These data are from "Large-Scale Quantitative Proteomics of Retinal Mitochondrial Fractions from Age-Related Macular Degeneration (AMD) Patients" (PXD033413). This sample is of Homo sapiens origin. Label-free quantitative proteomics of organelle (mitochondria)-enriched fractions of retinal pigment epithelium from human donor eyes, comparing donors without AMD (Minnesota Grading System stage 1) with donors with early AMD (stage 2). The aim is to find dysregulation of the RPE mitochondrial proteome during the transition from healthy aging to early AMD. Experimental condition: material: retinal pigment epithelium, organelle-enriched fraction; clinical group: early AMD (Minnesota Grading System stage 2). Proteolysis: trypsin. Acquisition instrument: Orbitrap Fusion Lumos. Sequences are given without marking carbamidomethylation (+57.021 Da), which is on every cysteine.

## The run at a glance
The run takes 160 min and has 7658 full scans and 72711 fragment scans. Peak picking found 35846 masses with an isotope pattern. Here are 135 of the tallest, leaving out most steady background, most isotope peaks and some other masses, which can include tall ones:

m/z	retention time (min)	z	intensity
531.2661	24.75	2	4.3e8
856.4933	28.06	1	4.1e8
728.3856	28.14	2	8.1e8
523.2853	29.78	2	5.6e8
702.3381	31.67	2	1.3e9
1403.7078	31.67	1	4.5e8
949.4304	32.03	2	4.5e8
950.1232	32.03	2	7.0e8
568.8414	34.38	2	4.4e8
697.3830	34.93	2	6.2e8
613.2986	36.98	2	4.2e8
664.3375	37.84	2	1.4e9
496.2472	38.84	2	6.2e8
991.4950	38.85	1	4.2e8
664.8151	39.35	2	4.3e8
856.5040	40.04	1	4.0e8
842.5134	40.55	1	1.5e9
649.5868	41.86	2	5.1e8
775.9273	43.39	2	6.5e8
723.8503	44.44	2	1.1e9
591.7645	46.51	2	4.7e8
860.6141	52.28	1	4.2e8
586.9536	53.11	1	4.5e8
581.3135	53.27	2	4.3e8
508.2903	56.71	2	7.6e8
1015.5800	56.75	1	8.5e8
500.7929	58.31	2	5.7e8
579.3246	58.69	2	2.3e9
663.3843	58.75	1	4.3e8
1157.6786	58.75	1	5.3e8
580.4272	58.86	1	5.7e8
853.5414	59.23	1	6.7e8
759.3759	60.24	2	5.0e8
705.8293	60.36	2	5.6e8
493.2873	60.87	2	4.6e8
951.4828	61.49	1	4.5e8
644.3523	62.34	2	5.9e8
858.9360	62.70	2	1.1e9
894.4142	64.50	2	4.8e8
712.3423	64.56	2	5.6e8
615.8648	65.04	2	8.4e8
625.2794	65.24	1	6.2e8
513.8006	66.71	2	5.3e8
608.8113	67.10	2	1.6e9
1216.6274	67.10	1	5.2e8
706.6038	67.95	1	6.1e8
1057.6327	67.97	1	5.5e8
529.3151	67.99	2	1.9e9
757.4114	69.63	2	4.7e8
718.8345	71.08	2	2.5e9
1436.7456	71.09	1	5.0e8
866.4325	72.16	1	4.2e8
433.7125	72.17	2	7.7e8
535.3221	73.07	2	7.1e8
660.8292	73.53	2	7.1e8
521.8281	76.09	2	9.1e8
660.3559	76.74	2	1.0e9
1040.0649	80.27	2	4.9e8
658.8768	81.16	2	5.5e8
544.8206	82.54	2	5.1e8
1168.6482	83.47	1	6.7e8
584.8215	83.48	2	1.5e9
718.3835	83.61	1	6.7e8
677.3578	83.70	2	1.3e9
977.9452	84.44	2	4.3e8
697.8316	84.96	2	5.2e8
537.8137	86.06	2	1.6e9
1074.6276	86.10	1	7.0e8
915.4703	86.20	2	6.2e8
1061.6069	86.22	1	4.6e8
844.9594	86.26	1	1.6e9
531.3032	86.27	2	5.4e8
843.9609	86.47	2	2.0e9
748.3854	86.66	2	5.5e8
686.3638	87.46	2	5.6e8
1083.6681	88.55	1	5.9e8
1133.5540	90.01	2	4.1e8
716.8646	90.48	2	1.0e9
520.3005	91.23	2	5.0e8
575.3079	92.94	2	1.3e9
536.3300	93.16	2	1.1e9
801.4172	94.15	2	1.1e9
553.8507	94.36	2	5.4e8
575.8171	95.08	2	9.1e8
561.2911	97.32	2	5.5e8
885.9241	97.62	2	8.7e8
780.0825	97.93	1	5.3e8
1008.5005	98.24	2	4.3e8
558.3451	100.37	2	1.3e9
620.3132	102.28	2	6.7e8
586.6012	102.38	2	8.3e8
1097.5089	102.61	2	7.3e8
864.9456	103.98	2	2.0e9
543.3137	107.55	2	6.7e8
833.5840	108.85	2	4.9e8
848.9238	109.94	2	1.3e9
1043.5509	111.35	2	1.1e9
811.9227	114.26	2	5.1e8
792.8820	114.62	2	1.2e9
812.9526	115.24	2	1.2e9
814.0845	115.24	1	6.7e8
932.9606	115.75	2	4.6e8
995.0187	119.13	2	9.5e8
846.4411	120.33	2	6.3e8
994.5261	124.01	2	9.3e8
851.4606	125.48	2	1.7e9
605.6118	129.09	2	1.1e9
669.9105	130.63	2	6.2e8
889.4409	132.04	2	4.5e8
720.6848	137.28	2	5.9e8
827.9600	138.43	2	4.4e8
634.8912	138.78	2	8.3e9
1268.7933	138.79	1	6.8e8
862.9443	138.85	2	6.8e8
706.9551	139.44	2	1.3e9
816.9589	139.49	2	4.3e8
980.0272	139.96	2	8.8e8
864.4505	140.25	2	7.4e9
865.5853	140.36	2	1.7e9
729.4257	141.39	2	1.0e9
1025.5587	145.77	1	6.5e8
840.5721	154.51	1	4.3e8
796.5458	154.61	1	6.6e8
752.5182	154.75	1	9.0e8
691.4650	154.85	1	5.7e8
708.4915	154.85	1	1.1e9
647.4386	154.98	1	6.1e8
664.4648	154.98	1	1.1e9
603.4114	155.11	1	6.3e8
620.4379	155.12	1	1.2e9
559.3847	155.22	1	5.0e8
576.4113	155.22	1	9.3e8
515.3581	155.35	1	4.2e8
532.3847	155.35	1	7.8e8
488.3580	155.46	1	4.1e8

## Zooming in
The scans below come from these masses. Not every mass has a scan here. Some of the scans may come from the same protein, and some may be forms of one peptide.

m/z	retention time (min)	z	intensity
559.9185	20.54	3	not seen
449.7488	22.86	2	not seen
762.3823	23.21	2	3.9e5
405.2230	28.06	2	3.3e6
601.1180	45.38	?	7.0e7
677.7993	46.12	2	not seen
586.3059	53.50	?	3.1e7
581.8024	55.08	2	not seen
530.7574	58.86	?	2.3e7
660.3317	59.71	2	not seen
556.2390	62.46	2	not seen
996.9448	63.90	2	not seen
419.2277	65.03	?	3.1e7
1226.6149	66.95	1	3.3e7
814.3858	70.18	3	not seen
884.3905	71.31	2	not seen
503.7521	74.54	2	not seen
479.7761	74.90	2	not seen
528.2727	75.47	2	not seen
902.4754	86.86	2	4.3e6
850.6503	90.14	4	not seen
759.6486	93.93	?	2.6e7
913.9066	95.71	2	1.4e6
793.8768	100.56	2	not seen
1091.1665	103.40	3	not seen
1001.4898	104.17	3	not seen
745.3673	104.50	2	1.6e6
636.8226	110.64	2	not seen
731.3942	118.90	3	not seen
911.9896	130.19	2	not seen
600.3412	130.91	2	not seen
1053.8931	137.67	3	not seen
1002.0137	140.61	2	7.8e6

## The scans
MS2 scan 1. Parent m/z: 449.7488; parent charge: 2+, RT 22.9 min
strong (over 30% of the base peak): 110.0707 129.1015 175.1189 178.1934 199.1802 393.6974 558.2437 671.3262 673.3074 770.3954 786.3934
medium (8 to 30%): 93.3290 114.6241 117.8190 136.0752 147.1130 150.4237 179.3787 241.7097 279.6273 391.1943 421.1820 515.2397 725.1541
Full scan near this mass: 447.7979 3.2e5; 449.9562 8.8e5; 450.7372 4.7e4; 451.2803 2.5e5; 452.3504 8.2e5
Assigned peaks:
110.0707: immonium H
175.1189: y1
279.6273: y4++
421.1820: y3
558.2437: y4
671.3262: y5
770.3954: y6
Putative peptide: KVLHMDR
Estimated confidence: near certain
Lower-ranked matches: none found

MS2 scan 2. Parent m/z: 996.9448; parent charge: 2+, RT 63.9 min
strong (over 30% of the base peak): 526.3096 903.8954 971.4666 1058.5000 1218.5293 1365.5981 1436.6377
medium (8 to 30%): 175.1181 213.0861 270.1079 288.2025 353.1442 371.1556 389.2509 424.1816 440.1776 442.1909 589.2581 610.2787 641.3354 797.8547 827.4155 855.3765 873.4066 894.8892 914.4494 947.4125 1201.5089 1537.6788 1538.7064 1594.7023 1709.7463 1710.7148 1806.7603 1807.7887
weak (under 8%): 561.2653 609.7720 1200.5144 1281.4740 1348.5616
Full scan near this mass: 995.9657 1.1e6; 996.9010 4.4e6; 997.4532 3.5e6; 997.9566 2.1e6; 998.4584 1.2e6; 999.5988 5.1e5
Assigned peaks:
175.1181: y1
213.0861: internal-PD
270.1079: internal-PDG
288.2025: y2
371.1556: internal-PDGT
389.2509: y3
442.1909: internal-PDGTA
526.3096: y4
589.2581: internal-PDGTAF
609.7720: y10++
610.2787: b7-H2O
641.3354: y5
797.8547: y14++
827.4155: y6
855.3765: y15++
894.8892: y16-H2O++
903.8954: y16++
914.4494: y7
947.4125: y17++
971.4666: y8
1058.5000: y9
1200.5144: y10-H2O
1201.5089: y10-NH3
1218.5293: y10
1348.5616: y11-NH3
1365.5981: y11
1436.6377: y12
1537.6788: y13
1594.7023: y14
Putative peptide: VSPDGTAFCSGSWDHTLR
Estimated confidence: near certain
Lower-ranked matches: none found

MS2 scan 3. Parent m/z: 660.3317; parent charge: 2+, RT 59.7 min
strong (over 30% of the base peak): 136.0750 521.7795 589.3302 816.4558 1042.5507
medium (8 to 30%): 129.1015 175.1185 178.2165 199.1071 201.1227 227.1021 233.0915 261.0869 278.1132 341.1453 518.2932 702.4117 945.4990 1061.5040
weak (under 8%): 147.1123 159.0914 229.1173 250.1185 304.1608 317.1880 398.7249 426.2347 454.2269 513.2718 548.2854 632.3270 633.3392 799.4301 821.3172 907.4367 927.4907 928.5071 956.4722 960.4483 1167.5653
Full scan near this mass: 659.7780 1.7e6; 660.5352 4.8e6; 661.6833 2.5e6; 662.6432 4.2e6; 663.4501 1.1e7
Assigned peaks:
136.0750: immonium Y
175.1185: y1
199.1071: internal-PE-CO
227.1021: internal-PE
250.1185: a2
261.0869: b2-NH3
278.1132: b2
304.1608: y2
341.1453: internal-NPE
454.2269: internal-PENL
518.2932: y4
521.7795: y9++
589.3302: y5
702.4117: y6
799.4301: y7-NH3
816.4558: y7
927.4907: y8-H2O
945.4990: y8
1042.5507: y9
Putative peptide: YNPENLATLER
Estimated confidence: near certain
Lower-ranked matches: none found

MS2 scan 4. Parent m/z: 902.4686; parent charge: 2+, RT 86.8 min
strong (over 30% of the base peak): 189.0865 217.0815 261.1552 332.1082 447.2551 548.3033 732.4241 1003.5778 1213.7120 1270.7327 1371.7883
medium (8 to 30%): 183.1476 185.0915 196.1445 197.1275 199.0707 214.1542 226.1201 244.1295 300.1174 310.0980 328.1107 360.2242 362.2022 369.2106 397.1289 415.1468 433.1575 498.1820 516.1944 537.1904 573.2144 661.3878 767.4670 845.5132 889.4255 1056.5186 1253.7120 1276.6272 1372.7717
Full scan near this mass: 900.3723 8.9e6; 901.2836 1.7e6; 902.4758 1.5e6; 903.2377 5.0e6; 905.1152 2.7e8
Assigned peaks:
189.0865: a2
199.0707: b2-H2O
217.0815: b2
244.1295: y2-NH3
261.1552: y2
332.1082: b3
360.2242: y3
369.2106: internal-TGPI
415.1468: b4-H2O
433.1575: b4
447.2551: y4
516.1944: b5-H2O
548.3033: y5
573.2144: b6-H2O
661.3878: y6
732.4241: y7
845.5132: y8
1003.5778: y10
1213.7120: y12
1253.7120: y13-NH3
1270.7327: y13
1371.7883: y14
Putative peptide: SEDTTGPITGLALTSVNK
Estimated confidence: near certain
Lower-ranked matches: none found

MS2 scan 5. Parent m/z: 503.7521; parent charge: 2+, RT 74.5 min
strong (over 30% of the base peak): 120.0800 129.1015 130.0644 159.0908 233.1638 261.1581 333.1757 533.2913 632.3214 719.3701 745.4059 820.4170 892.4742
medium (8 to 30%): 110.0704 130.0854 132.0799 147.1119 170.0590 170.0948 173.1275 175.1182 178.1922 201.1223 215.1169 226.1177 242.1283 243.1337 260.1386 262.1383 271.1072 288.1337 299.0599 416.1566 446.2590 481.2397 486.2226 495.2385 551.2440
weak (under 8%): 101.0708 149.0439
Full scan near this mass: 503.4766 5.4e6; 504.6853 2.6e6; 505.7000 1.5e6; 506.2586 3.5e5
Assigned peaks:
129.1015: y1-H2O
130.0854: y1-NH3
147.1119: y1
159.0908: immonium W
215.1169: y4-NH3++
260.1386: a2
262.1383: y2
288.1337: b2
333.1757: y3
446.2590: y4
495.2385: p-NH3++
533.2913: y5
719.3701: y6
820.4170: y7
Putative peptide: WTWSIADK
Estimated confidence: near certain
Lower-ranked matches: none found

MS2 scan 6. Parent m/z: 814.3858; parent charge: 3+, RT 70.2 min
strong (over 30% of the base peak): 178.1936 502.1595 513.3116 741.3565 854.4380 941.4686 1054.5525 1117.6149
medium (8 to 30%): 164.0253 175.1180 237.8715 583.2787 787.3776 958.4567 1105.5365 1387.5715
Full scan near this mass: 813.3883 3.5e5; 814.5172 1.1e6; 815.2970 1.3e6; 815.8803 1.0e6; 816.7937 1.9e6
Assigned peaks:
175.1180: y1
502.1595: internal-PECD
583.2787: y5
741.3565: y7
787.3776: b6
854.4380: y8
941.4686: y9
1054.5525: y10
1387.5715: b11
Putative peptide: LKQQECPECDVLSLGTYSASR
Estimated confidence: very likely
Lower-ranked matches: none found

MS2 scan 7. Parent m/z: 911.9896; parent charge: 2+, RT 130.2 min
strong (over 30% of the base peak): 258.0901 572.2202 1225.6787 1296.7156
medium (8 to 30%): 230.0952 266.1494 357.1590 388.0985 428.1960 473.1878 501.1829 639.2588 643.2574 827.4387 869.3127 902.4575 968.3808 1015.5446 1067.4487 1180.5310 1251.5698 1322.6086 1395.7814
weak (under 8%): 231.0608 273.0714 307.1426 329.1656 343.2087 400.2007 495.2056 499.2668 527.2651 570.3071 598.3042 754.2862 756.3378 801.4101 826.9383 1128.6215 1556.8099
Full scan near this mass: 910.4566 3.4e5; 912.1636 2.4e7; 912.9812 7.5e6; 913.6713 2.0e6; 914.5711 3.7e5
Assigned peaks:
230.0952: internal-PC-CO
258.0901: internal-PC
343.2087: y3
357.1590: internal-PCV
400.2007: a4
428.1960: b4
499.2668: y9-H2O++
527.2651: b5
570.3071: a6
598.3042: b6
801.4101: y7
826.9383: y15++
827.4387: y15++ isotope
902.4575: y8
1015.5446: y9
1128.6215: y10
1225.6787: y11
1296.7156: y12
1395.7814: y13
Putative peptide: GLPCVAPLLTTVEEAPR
Estimated confidence: near certain
Lower-ranked matches: none found

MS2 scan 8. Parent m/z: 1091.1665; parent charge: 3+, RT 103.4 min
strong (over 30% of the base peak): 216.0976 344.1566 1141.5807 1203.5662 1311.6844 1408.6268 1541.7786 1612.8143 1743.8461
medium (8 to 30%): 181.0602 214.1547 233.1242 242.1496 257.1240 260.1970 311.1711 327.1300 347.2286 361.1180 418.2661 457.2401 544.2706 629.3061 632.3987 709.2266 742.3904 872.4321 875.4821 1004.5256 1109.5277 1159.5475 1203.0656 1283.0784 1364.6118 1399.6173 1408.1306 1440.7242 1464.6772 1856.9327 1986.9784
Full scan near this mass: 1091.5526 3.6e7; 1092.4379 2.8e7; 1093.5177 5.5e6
Assigned peaks:
214.1547: internal-QL-CO
216.0976: b2
242.1496: internal-QL
257.1240: internal-QQ
260.1970: y2
327.1300: b3-NH3
344.1566: b3
347.2286: y3
361.1180: internal-CAE
418.2661: y4
457.2401: b4
544.2706: b5
632.3987: y6
872.4321: y16++
875.4821: y8
1004.5256: y9
1141.5807: y10
1159.5475: y21++
1203.0656: y22++
1203.5662: y22++ isotope
1283.0784: y23++
1311.6844: y12
1364.6118: y24++
1399.6173: y25-NH3++
1408.1306: y25++
1408.6268: y25++ isotope
1440.7242: y13
1464.6772: y26++
1541.7786: y14
1612.8143: y15
1743.8461: y16
1856.9327: y17
Putative peptide: SQQLSYCSTCAEIMATEGLHENETLASLK
Estimated confidence: near certain
Lower-ranked matches: none found

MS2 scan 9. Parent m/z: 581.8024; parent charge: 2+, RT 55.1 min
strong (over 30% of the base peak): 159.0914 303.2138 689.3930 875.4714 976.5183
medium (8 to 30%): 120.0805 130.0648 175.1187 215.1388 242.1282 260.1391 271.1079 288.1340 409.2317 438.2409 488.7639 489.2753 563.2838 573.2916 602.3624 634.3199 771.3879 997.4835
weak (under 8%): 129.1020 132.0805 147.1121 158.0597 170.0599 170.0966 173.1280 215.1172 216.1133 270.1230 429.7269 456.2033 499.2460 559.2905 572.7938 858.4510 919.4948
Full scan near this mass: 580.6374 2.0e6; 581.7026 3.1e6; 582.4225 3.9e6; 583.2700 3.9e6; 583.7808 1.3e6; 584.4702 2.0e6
Relative to scan 5, the neutral mass is about 156.10 Da heavier. Recurring here: scan 5's b2. Moved by the same mass: that scan's y1 to 303.2138 (y2 here), y3 to 489.2753 (y4 here), y4 to 602.3624 (y5 here), y5 to 689.3930 (y6 here), y6 to 875.4714 (y7 here).
Assigned peaks:
159.0914: immonium W
175.1187: y1
260.1391: a2
270.1230: b2-H2O
288.1340: b2
303.2138: y2
429.7269: y7-NH3++
438.2409: y7++
456.2033: b3-H2O
488.7639: y8++
489.2753: y4
572.7938: p-H2O++
573.2916: p-NH3++
602.3624: y5
689.3930: y6
858.4510: y7-NH3
875.4714: y7
976.5183: y8
Putative peptide: WTWSIADKR
Estimated confidence: near certain
Lower-ranked matches: none found

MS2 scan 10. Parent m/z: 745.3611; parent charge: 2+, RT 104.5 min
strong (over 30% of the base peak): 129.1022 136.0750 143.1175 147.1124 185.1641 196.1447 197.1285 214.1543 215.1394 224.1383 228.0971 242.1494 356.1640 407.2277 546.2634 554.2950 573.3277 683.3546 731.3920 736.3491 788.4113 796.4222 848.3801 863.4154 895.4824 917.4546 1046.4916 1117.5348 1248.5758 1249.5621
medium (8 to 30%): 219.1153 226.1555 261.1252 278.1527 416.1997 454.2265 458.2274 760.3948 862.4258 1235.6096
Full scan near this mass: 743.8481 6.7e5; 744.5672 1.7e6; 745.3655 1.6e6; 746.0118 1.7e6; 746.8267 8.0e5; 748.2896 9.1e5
Assigned peaks:
129.1022: y1-H2O
147.1124: y1
214.1543: a2
224.1383: b2-H2O
242.1494: b2
261.1252: y2-NH3
278.1527: y2
356.1640: b3-NH3
731.3920: y6
736.3491: p-H2O++
788.4113: y7
917.4546: y8
1046.4916: y9
1117.5348: y10
1248.5758: y11
Putative peptide: QLMAEEGPWGLMK
Estimated confidence: near certain
Lower-ranked matches: none found

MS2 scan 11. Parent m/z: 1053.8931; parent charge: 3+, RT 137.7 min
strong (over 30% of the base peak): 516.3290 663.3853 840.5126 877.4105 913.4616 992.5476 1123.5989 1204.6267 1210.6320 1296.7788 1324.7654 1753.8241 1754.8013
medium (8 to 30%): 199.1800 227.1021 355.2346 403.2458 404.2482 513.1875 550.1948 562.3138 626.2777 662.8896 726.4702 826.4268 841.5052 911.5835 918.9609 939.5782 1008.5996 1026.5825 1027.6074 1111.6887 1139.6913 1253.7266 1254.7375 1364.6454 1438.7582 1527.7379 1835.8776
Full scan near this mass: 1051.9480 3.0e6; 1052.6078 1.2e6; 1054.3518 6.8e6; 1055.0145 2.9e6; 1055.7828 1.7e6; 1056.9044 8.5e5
Assigned peaks:
227.1021: internal-PE
403.2458: b3
404.2482: y4
516.3290: b4
562.3138: y6
626.2777: internal-PEGDNL
662.8896: b12++
663.3853: b12++ isotope
726.4702: b6
826.4268: y8
840.5126: b7
911.5835: a8
913.4616: y9
939.5782: b8
1008.5996: b9-H2O
1123.5989: y11
1139.6913: b10
1210.6320: y12
1253.7266: b11
1254.7375: b11 isotope
1296.7788: a12
1324.7654: b12
1835.8776: y18
Putative peptide: RFVLPLNVSLNAPEGDNLSPLSYTSASAVK
Estimated confidence: very likely
Lower-ranked matches: none found
Likely interfering peptide: LLQPEYCPDPLYEVMLK, 2+, precursor 1054.52. Ions: b3 355.2346, y8 992.5476, y10 1204.6267, y14 1753.8241

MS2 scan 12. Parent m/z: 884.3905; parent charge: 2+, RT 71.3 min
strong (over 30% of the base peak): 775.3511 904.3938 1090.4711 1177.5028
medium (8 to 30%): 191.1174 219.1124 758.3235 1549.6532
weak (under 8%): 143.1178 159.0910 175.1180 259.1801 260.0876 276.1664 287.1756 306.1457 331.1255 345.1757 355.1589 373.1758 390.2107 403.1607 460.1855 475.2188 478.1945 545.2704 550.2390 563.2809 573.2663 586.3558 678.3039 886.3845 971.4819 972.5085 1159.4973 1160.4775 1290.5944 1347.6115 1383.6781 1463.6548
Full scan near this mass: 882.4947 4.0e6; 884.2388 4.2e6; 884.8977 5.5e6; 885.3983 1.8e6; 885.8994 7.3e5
Assigned peaks:
159.0910: immonium W
175.1180: y1
191.1174: a2
219.1124: b2
260.0876: internal-SDG
276.1664: y2
306.1457: b3
355.1589: internal-EPQ
373.1758: y3-NH3
390.2107: y3
403.1607: b4-H2O
460.1855: b5-H2O
478.1945: b5
550.2390: y4
573.2663: b6-H2O
678.3039: b7
758.3235: y6-NH3
775.3511: y6
886.3845: y7-H2O
904.3938: y7
1090.4711: b10
1159.4973: y9-H2O
1160.4775: y9-NH3
1177.5028: y9
1290.5944: y10
1347.6115: y11
1549.6532: y13
Putative peptide: AFSDGISWEPQCNTR
Estimated confidence: near certain
Lower-ranked matches: none found

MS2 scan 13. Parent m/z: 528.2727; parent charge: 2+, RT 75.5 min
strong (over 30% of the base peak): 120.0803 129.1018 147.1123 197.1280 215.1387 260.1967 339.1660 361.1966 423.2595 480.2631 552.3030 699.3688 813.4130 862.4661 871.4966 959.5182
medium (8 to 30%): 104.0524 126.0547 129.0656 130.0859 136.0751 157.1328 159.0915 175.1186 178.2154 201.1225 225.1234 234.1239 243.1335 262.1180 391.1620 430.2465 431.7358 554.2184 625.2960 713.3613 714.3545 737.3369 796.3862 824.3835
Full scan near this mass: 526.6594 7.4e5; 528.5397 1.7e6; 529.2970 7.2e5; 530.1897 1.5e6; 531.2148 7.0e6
Assigned peaks:
120.0803: immonium F
129.1018: y1-H2O
130.0859: y1-NH3
136.0751: immonium Y
147.1123: y1
215.1387: a2
225.1234: b2-H2O
234.1239: internal-NF-CO
243.1335: b2
260.1967: y2
262.1180: internal-NF
339.1660: b3-H2O
391.1620: internal-NFE
423.2595: y3
552.3030: y4
699.3688: y5
796.3862: y6-NH3
813.4130: y6
Putative peptide: EINFEYLK
Estimated confidence: near certain
Lower-ranked matches: none found

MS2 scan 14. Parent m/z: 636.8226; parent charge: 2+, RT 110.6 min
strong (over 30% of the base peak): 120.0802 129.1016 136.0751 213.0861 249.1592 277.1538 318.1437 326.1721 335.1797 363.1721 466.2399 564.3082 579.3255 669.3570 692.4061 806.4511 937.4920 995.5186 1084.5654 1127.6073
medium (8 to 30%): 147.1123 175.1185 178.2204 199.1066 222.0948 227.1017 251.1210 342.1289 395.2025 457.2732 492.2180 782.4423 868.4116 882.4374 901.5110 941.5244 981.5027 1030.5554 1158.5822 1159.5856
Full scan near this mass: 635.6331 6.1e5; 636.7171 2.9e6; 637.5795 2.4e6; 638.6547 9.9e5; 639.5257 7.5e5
Assigned peaks:
120.0802: immonium F
136.0751: immonium Y
175.1185: y1
318.1437: b3-H2O
395.2025: y3
466.2399: y4
579.3255: y5
692.4061: y6
806.4511: y7
937.4920: y8
1084.5654: y9
Putative peptide: STFMNILAGYR
Estimated confidence: near certain
Lower-ranked matches: none found
Likely interfering peptide: SKGLAPDLPEDLYHLIK, 3+, precursor 637.02. Ions: y1 147.1123, b5 457.2732, b7 669.3570, b8 782.4423, y7 901.5110, y8 1030.5554, y9 1127.6073

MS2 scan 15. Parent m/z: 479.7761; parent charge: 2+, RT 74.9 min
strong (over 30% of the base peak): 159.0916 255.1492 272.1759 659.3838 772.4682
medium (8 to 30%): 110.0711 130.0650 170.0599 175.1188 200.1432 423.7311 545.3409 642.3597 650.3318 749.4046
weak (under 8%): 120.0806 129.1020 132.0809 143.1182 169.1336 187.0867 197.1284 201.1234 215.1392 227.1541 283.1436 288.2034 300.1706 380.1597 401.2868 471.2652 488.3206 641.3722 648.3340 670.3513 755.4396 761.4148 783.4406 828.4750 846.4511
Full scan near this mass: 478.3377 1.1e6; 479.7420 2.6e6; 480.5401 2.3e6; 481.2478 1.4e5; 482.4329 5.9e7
Assigned peaks:
159.0916: immonium W
175.1188: y1
201.1234: internal-SL
272.1759: a2
288.2034: y2
300.1706: b2
401.2868: y3
471.2652: p-NH3++
488.3206: y4
545.3409: y5
641.3722: y6-H2O
642.3597: y6-NH3
659.3838: y6
755.4396: y7-NH3
772.4682: y7
Putative peptide: WLNGSLLR
Estimated confidence: near certain
Lower-ranked matches: none found

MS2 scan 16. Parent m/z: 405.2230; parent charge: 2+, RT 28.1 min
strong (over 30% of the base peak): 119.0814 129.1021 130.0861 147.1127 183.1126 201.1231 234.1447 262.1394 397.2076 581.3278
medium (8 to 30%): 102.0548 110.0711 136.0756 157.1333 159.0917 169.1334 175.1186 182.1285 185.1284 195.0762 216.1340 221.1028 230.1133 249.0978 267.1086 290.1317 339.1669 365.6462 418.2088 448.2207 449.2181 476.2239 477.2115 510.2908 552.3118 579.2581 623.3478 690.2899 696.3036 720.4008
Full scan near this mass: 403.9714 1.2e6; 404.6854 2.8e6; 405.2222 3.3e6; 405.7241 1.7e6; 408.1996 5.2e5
Assigned peaks:
102.0548: a1
129.1021: y1-H2O
130.0861: y1-NH3
136.0756: immonium Y
147.1127: y1
201.1231: a2
216.1340: y2-H2O
234.1447: y2
397.2076: y3
510.2908: y4
581.3278: y5
Putative peptide: EVAIYSK
Estimated confidence: near certain
Lower-ranked matches: none found

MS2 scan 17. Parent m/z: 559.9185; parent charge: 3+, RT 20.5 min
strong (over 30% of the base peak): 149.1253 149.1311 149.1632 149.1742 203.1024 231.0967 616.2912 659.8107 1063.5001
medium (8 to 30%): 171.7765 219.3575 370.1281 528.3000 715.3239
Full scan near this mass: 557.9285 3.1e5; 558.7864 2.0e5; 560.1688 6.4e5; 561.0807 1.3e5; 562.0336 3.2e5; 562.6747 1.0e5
Assigned peaks:
203.1024: a2
231.0967: b2
616.2912: y12++
659.8107: y13++
715.3239: y14-H2O++
1063.5001: y10
Putative peptide: TEESPASDEAGEKEAK
Estimated confidence: very likely
Lower-ranked matches: none found

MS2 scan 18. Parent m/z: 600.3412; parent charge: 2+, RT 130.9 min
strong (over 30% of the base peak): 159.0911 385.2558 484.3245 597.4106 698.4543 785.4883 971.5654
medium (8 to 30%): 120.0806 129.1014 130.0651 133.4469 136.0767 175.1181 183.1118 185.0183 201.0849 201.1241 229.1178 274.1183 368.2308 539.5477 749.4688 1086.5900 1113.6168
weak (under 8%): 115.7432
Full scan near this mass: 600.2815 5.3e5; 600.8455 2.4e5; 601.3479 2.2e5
Assigned peaks:
159.0911: immonium W
175.1181: y1
201.1241: a2
229.1178: b2
274.1183: internal-WS
368.2308: y3-NH3
385.2558: y3
484.3245: y4
597.4106: y5
698.4543: y6
785.4883: y7
971.5654: y8
1086.5900: y9
Putative peptide: LDWSTLVPLR
Estimated confidence: near certain
Lower-ranked matches: none found

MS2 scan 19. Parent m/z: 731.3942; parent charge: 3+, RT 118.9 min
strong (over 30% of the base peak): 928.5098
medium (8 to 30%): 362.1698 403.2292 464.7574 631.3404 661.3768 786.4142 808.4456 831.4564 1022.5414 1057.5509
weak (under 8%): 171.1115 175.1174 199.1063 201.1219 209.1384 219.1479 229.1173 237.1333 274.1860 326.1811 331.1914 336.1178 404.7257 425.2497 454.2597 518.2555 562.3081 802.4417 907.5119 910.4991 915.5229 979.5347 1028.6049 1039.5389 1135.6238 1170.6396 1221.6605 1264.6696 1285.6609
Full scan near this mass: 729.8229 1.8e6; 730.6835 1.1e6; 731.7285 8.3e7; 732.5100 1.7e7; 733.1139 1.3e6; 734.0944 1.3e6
Assigned peaks: none
Putative peptide: unidentified

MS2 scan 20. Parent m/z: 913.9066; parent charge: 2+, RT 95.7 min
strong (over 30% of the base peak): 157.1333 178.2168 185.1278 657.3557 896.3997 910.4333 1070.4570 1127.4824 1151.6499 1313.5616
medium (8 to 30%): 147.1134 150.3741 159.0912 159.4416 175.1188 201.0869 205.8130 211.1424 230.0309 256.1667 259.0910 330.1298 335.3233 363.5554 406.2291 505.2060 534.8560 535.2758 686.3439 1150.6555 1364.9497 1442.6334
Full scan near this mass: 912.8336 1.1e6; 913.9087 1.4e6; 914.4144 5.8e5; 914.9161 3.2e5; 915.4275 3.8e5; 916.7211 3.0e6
Assigned peaks:
147.1134: y1
157.1333: a2
159.0912: immonium W
185.1278: b2
201.0869: internal-AE
256.1667: b3
259.0910: internal-EE
330.1298: internal-AEE
406.2291: y4
535.2758: y5
910.4333: y8
1070.4570: y9
1127.4824: y10
1313.5616: y11
1442.6334: y12
Putative peptide: ALAEEWGCPFMETSAK
Estimated confidence: near certain
Lower-ranked matches: none found

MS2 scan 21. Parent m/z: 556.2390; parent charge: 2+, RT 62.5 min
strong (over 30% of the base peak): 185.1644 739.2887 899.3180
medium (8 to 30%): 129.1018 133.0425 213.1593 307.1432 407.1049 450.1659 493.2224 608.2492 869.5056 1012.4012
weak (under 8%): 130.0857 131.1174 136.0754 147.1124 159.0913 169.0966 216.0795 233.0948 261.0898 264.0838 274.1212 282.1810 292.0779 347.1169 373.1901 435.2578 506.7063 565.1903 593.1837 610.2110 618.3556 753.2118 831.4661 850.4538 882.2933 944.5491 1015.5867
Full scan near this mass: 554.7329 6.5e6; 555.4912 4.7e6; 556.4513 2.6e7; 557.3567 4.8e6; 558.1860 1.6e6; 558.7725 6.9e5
Assigned peaks:
129.1018: y1-H2O
130.0857: y1-NH3
133.0425: immonium C(cam)
147.1124: y1
159.0913: immonium W
185.1644: a2
213.1593: b2
264.0838: internal-CM-CO
274.1212: internal-LC
292.0779: internal-CM
307.1432: y2
347.1169: internal-WC
373.1901: b3
407.1049: internal-CMD
450.1659: y6++
493.2224: y3
506.7063: y7++
593.1837: internal-CMDW
608.2492: y4
739.2887: y5
882.2933: y6-NH3
899.3180: y6
1012.4012: y7
Putative peptide: VLCMDWCK
Estimated confidence: near certain
Lower-ranked matches: none found

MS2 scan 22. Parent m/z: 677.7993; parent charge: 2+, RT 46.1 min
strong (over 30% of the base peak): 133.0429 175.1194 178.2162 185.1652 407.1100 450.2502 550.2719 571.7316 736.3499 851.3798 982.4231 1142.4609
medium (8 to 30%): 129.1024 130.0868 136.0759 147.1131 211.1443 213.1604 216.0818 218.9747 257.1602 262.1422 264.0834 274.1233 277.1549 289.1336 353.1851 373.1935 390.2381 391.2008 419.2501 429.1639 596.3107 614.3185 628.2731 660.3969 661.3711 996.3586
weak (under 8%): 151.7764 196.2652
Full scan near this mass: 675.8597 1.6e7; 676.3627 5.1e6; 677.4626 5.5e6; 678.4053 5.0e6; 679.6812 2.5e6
Relative to scan 21, this peptide measures about 243.12 Da heavier. The peaks in common include scan 21's b2, b3 and y1. Moved by the same mass: scan 21's y2 to 550.2719 (y4 here), y3 to 736.3499 (y5 here), y4 to 851.3798 (y6 here), y5 to 982.4231 (y7 here), y6 to 1142.4609 (y8 here).
Assigned peaks:
129.1024: y1-H2O
130.0868: y1-NH3
133.0429: immonium C(cam)
147.1131: y1
185.1652: a2
213.1604: b2
262.1422: y2
274.1233: internal-LC
289.1336: internal-CK
373.1935: b3
390.2381: y3
407.1100: internal-CMD
550.2719: y4
571.7316: y8++
628.2731: y9++
736.3499: y5
851.3798: y6
982.4231: y7
1142.4609: y8
Putative peptide: VLCMDWCKDK
Estimated confidence: near certain
Lower-ranked matches: none found

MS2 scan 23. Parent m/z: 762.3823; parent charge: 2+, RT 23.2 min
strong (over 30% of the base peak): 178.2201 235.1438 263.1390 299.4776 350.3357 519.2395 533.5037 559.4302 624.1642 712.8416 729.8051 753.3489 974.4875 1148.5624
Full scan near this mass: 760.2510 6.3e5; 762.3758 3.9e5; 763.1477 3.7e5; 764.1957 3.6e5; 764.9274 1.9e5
Assigned peaks:
235.1438: a2
263.1390: b2
712.8416: y13++
974.4875: y9
1148.5624: y11
Putative peptide: VYISSPHSSPAHNK
Estimated confidence: very likely
Lower-ranked matches: none found

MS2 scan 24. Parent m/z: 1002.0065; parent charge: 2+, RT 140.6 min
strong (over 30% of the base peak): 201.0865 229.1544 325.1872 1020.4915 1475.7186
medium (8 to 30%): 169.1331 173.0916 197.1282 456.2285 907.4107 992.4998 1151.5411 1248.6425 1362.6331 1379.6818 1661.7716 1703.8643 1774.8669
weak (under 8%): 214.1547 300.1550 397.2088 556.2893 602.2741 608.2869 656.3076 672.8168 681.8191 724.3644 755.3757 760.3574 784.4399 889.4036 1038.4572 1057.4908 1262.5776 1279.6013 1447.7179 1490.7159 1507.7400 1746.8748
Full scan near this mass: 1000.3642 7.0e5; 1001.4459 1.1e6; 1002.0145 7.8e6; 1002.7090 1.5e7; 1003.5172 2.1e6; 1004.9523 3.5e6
Assigned peaks:
169.1331: internal-VP-CO
173.0916: a2
197.1282: internal-VP
201.0865: b2
229.1544: y2
300.1550: b3
325.1872: internal-PVQ
397.2088: b4
456.2285: internal-PVQM
602.2741: internal-PYGFH
755.3757: b7
784.4399: y7
1248.6425: y11
1379.6818: y12
1490.7159: y13-NH3
1507.7400: y13
1661.7716: b15
1703.8643: y15
1746.8748: a16
1774.8669: b16
Putative peptide: AEVPVQMPYGFHGTFIPI
Estimated confidence: near certain
Lower-ranked matches: none found

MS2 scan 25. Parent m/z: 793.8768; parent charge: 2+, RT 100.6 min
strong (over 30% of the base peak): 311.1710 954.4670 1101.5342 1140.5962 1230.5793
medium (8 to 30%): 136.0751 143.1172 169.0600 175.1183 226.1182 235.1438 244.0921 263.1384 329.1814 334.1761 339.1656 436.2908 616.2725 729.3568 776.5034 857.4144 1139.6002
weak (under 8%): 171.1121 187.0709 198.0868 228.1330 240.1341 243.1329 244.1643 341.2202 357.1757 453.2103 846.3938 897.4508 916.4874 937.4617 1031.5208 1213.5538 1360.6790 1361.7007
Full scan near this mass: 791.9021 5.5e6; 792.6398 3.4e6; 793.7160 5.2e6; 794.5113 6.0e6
Assigned peaks:
136.0751: immonium Y
143.1172: internal-GI-CO
169.0600: b2-H2O
171.1121: internal-GI
175.1183: y1
187.0709: b2
226.1182: internal-PQ
228.1330: internal-GGI
243.1329: internal-IE
244.0921: b3
329.1814: a4
339.1656: b4-H2O
357.1757: b4
453.2103: y3
616.2725: y4
729.3568: y5
857.4144: y6
954.4670: y7
1101.5342: y8
1213.5538: y9-NH3
1230.5793: y9
Putative peptide: EGGIEFPQIYYDR
Estimated confidence: near certain
Lower-ranked matches: none found

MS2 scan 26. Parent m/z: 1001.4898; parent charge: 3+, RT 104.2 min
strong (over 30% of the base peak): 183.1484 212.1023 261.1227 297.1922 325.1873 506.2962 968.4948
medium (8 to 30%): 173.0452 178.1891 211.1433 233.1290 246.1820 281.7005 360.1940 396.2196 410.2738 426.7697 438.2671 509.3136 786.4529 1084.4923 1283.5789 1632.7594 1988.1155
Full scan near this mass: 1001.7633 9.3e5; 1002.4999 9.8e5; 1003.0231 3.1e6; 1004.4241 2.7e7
Assigned peaks:
183.1484: internal-PI-CO
211.1433: internal-PI
212.1023: b3
233.1290: internal-PY-CO
246.1820: y2
261.1227: internal-PY
297.1922: a4
325.1873: b4
360.1940: internal-PYV
410.2738: a5
438.2671: b5
506.2962: y4
509.3136: b6
968.4948: y8
1084.4923: y18++
1632.7594: y14
Putative peptide: GGPIIAVQVENEYGSYNKDPAYMPYVK
Estimated confidence: very likely
Lower-ranked matches: none found

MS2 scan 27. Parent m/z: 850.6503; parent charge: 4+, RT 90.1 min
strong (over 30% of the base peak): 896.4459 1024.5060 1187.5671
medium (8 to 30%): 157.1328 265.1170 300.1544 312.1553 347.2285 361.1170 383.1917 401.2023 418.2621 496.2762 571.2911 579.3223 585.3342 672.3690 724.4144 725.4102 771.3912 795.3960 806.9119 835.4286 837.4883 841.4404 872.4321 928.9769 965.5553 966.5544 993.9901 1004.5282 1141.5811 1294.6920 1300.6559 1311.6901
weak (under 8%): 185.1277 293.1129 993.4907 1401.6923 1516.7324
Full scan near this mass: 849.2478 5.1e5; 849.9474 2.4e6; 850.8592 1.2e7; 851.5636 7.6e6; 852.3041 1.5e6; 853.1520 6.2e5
Relative to scan 8, this peptide measures about 128.09 Da heavier. The peaks in common include scan 8's y3, y4, y9, y10, y12 and y16++. Moved by the same mass: scan 8's b4 to 585.3342 (b5 here), b5 to 672.3690 (b6 here).
Assigned peaks:
300.1544: internal-EGL
347.2285: y3
361.1170: internal-CAE
401.2023: internal-TEGL
418.2621: y4
571.2911: y10++
585.3342: b5
672.3690: b6
771.3912: y14++
806.9119: y15++
835.4286: b7
872.4321: y16++
928.9769: y17++
993.4907: y18++
993.9901: y18++ isotope
1004.5282: y9
1141.5811: y10
1311.6901: y12
Putative peptide: KSQQLSYCSTCAEIMATEGLHENETLASLK
Estimated confidence: very likely
Lower-ranked matches: none found

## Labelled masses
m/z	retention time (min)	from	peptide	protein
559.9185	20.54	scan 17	TEESPASDEAGEKEAK	HMGN1
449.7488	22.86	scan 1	KVLHMDR	GDI2 (or a close relative)
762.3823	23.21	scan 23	VYISSPHSSPAHNK	WDR11
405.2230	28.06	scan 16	EVAIYSK	GNB5
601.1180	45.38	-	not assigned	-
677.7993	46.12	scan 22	VLCMDWCKDK	GNB5
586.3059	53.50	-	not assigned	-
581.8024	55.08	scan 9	WTWSIADKR	ELOVL4
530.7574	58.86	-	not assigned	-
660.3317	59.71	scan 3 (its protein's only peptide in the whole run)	YNPENLATLER	EIF3K (rests on one peptide)
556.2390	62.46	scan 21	VLCMDWCK	GNB5
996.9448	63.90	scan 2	VSPDGTAFCSGSWDHTLR	GNB5
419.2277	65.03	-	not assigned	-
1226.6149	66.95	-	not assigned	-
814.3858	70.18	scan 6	LKQQECPECDVLSLGTYSASR	MGAT2
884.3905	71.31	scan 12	AFSDGISWEPQCNTR	BCO2
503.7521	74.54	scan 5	WTWSIADK	ELOVL4
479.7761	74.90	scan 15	WLNGSLLR	BCO2
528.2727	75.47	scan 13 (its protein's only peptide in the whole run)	EINFEYLK	GOLGA1 (rests on one peptide)
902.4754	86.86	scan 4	SEDTTGPITGLALTSVNK	GBF1
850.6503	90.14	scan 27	KSQQLSYCSTCAEIMATEGLHENETLASLK	GNB5
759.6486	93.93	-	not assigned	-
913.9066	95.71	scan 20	ALAEEWGCPFMETSAK	RAP2A
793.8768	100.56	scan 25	EGGIEFPQIYYDR	BCO2
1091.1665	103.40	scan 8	SQQLSYCSTCAEIMATEGLHENETLASLK	GNB5
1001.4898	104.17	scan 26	GGPIIAVQVENEYGSYNKDPAYMPYVK	GLB1L2
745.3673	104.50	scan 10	QLMAEEGPWGLMK	SLC25A44
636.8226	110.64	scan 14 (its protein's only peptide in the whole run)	STFMNILAGYR	ABCG4 (rests on one peptide)
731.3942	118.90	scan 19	not assigned	-
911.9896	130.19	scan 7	GLPCVAPLLTTVEEAPR	BCO2
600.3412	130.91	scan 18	LDWSTLVPLR	GLB1L2
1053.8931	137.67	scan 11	RFVLPLNVSLNAPEGDNLSPLSYTSASAVK	BCO2
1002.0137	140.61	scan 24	AEVPVQMPYGFHGTFIPI	BCO2

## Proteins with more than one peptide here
- Scans 2, 8, 16, 21, 22 and 27: 6 peptides of Guanine nucleotide-binding protein subunit beta-5 (GNB5, O14775). These scans cover residues 29-58, 108-117, 315-321 and 375-392 of its 395 residues.
- Scans 5 and 9: 2 peptides of Very long chain fatty acid elongase 4 (ELOVL4, Q9GZR5). These scans cover residues 28-36 of its 314 residues.
- Scans 7, 11, 12, 15, 24 and 25: 6 peptides of Carotenoid-cleaving dioxygenase, mitochondrial (BCO2, Q9BYV7). These scans cover residues 50-66, 79-86, 318-332, 410-439, 460-472 and 562-579 of its 579 residues.
- Scans 18 and 26: 2 peptides of Beta-galactosidase-1-like protein 2 (GLB1L2, Q8IW92). These scans cover residues 30-39 and 190-216 of its 636 residues.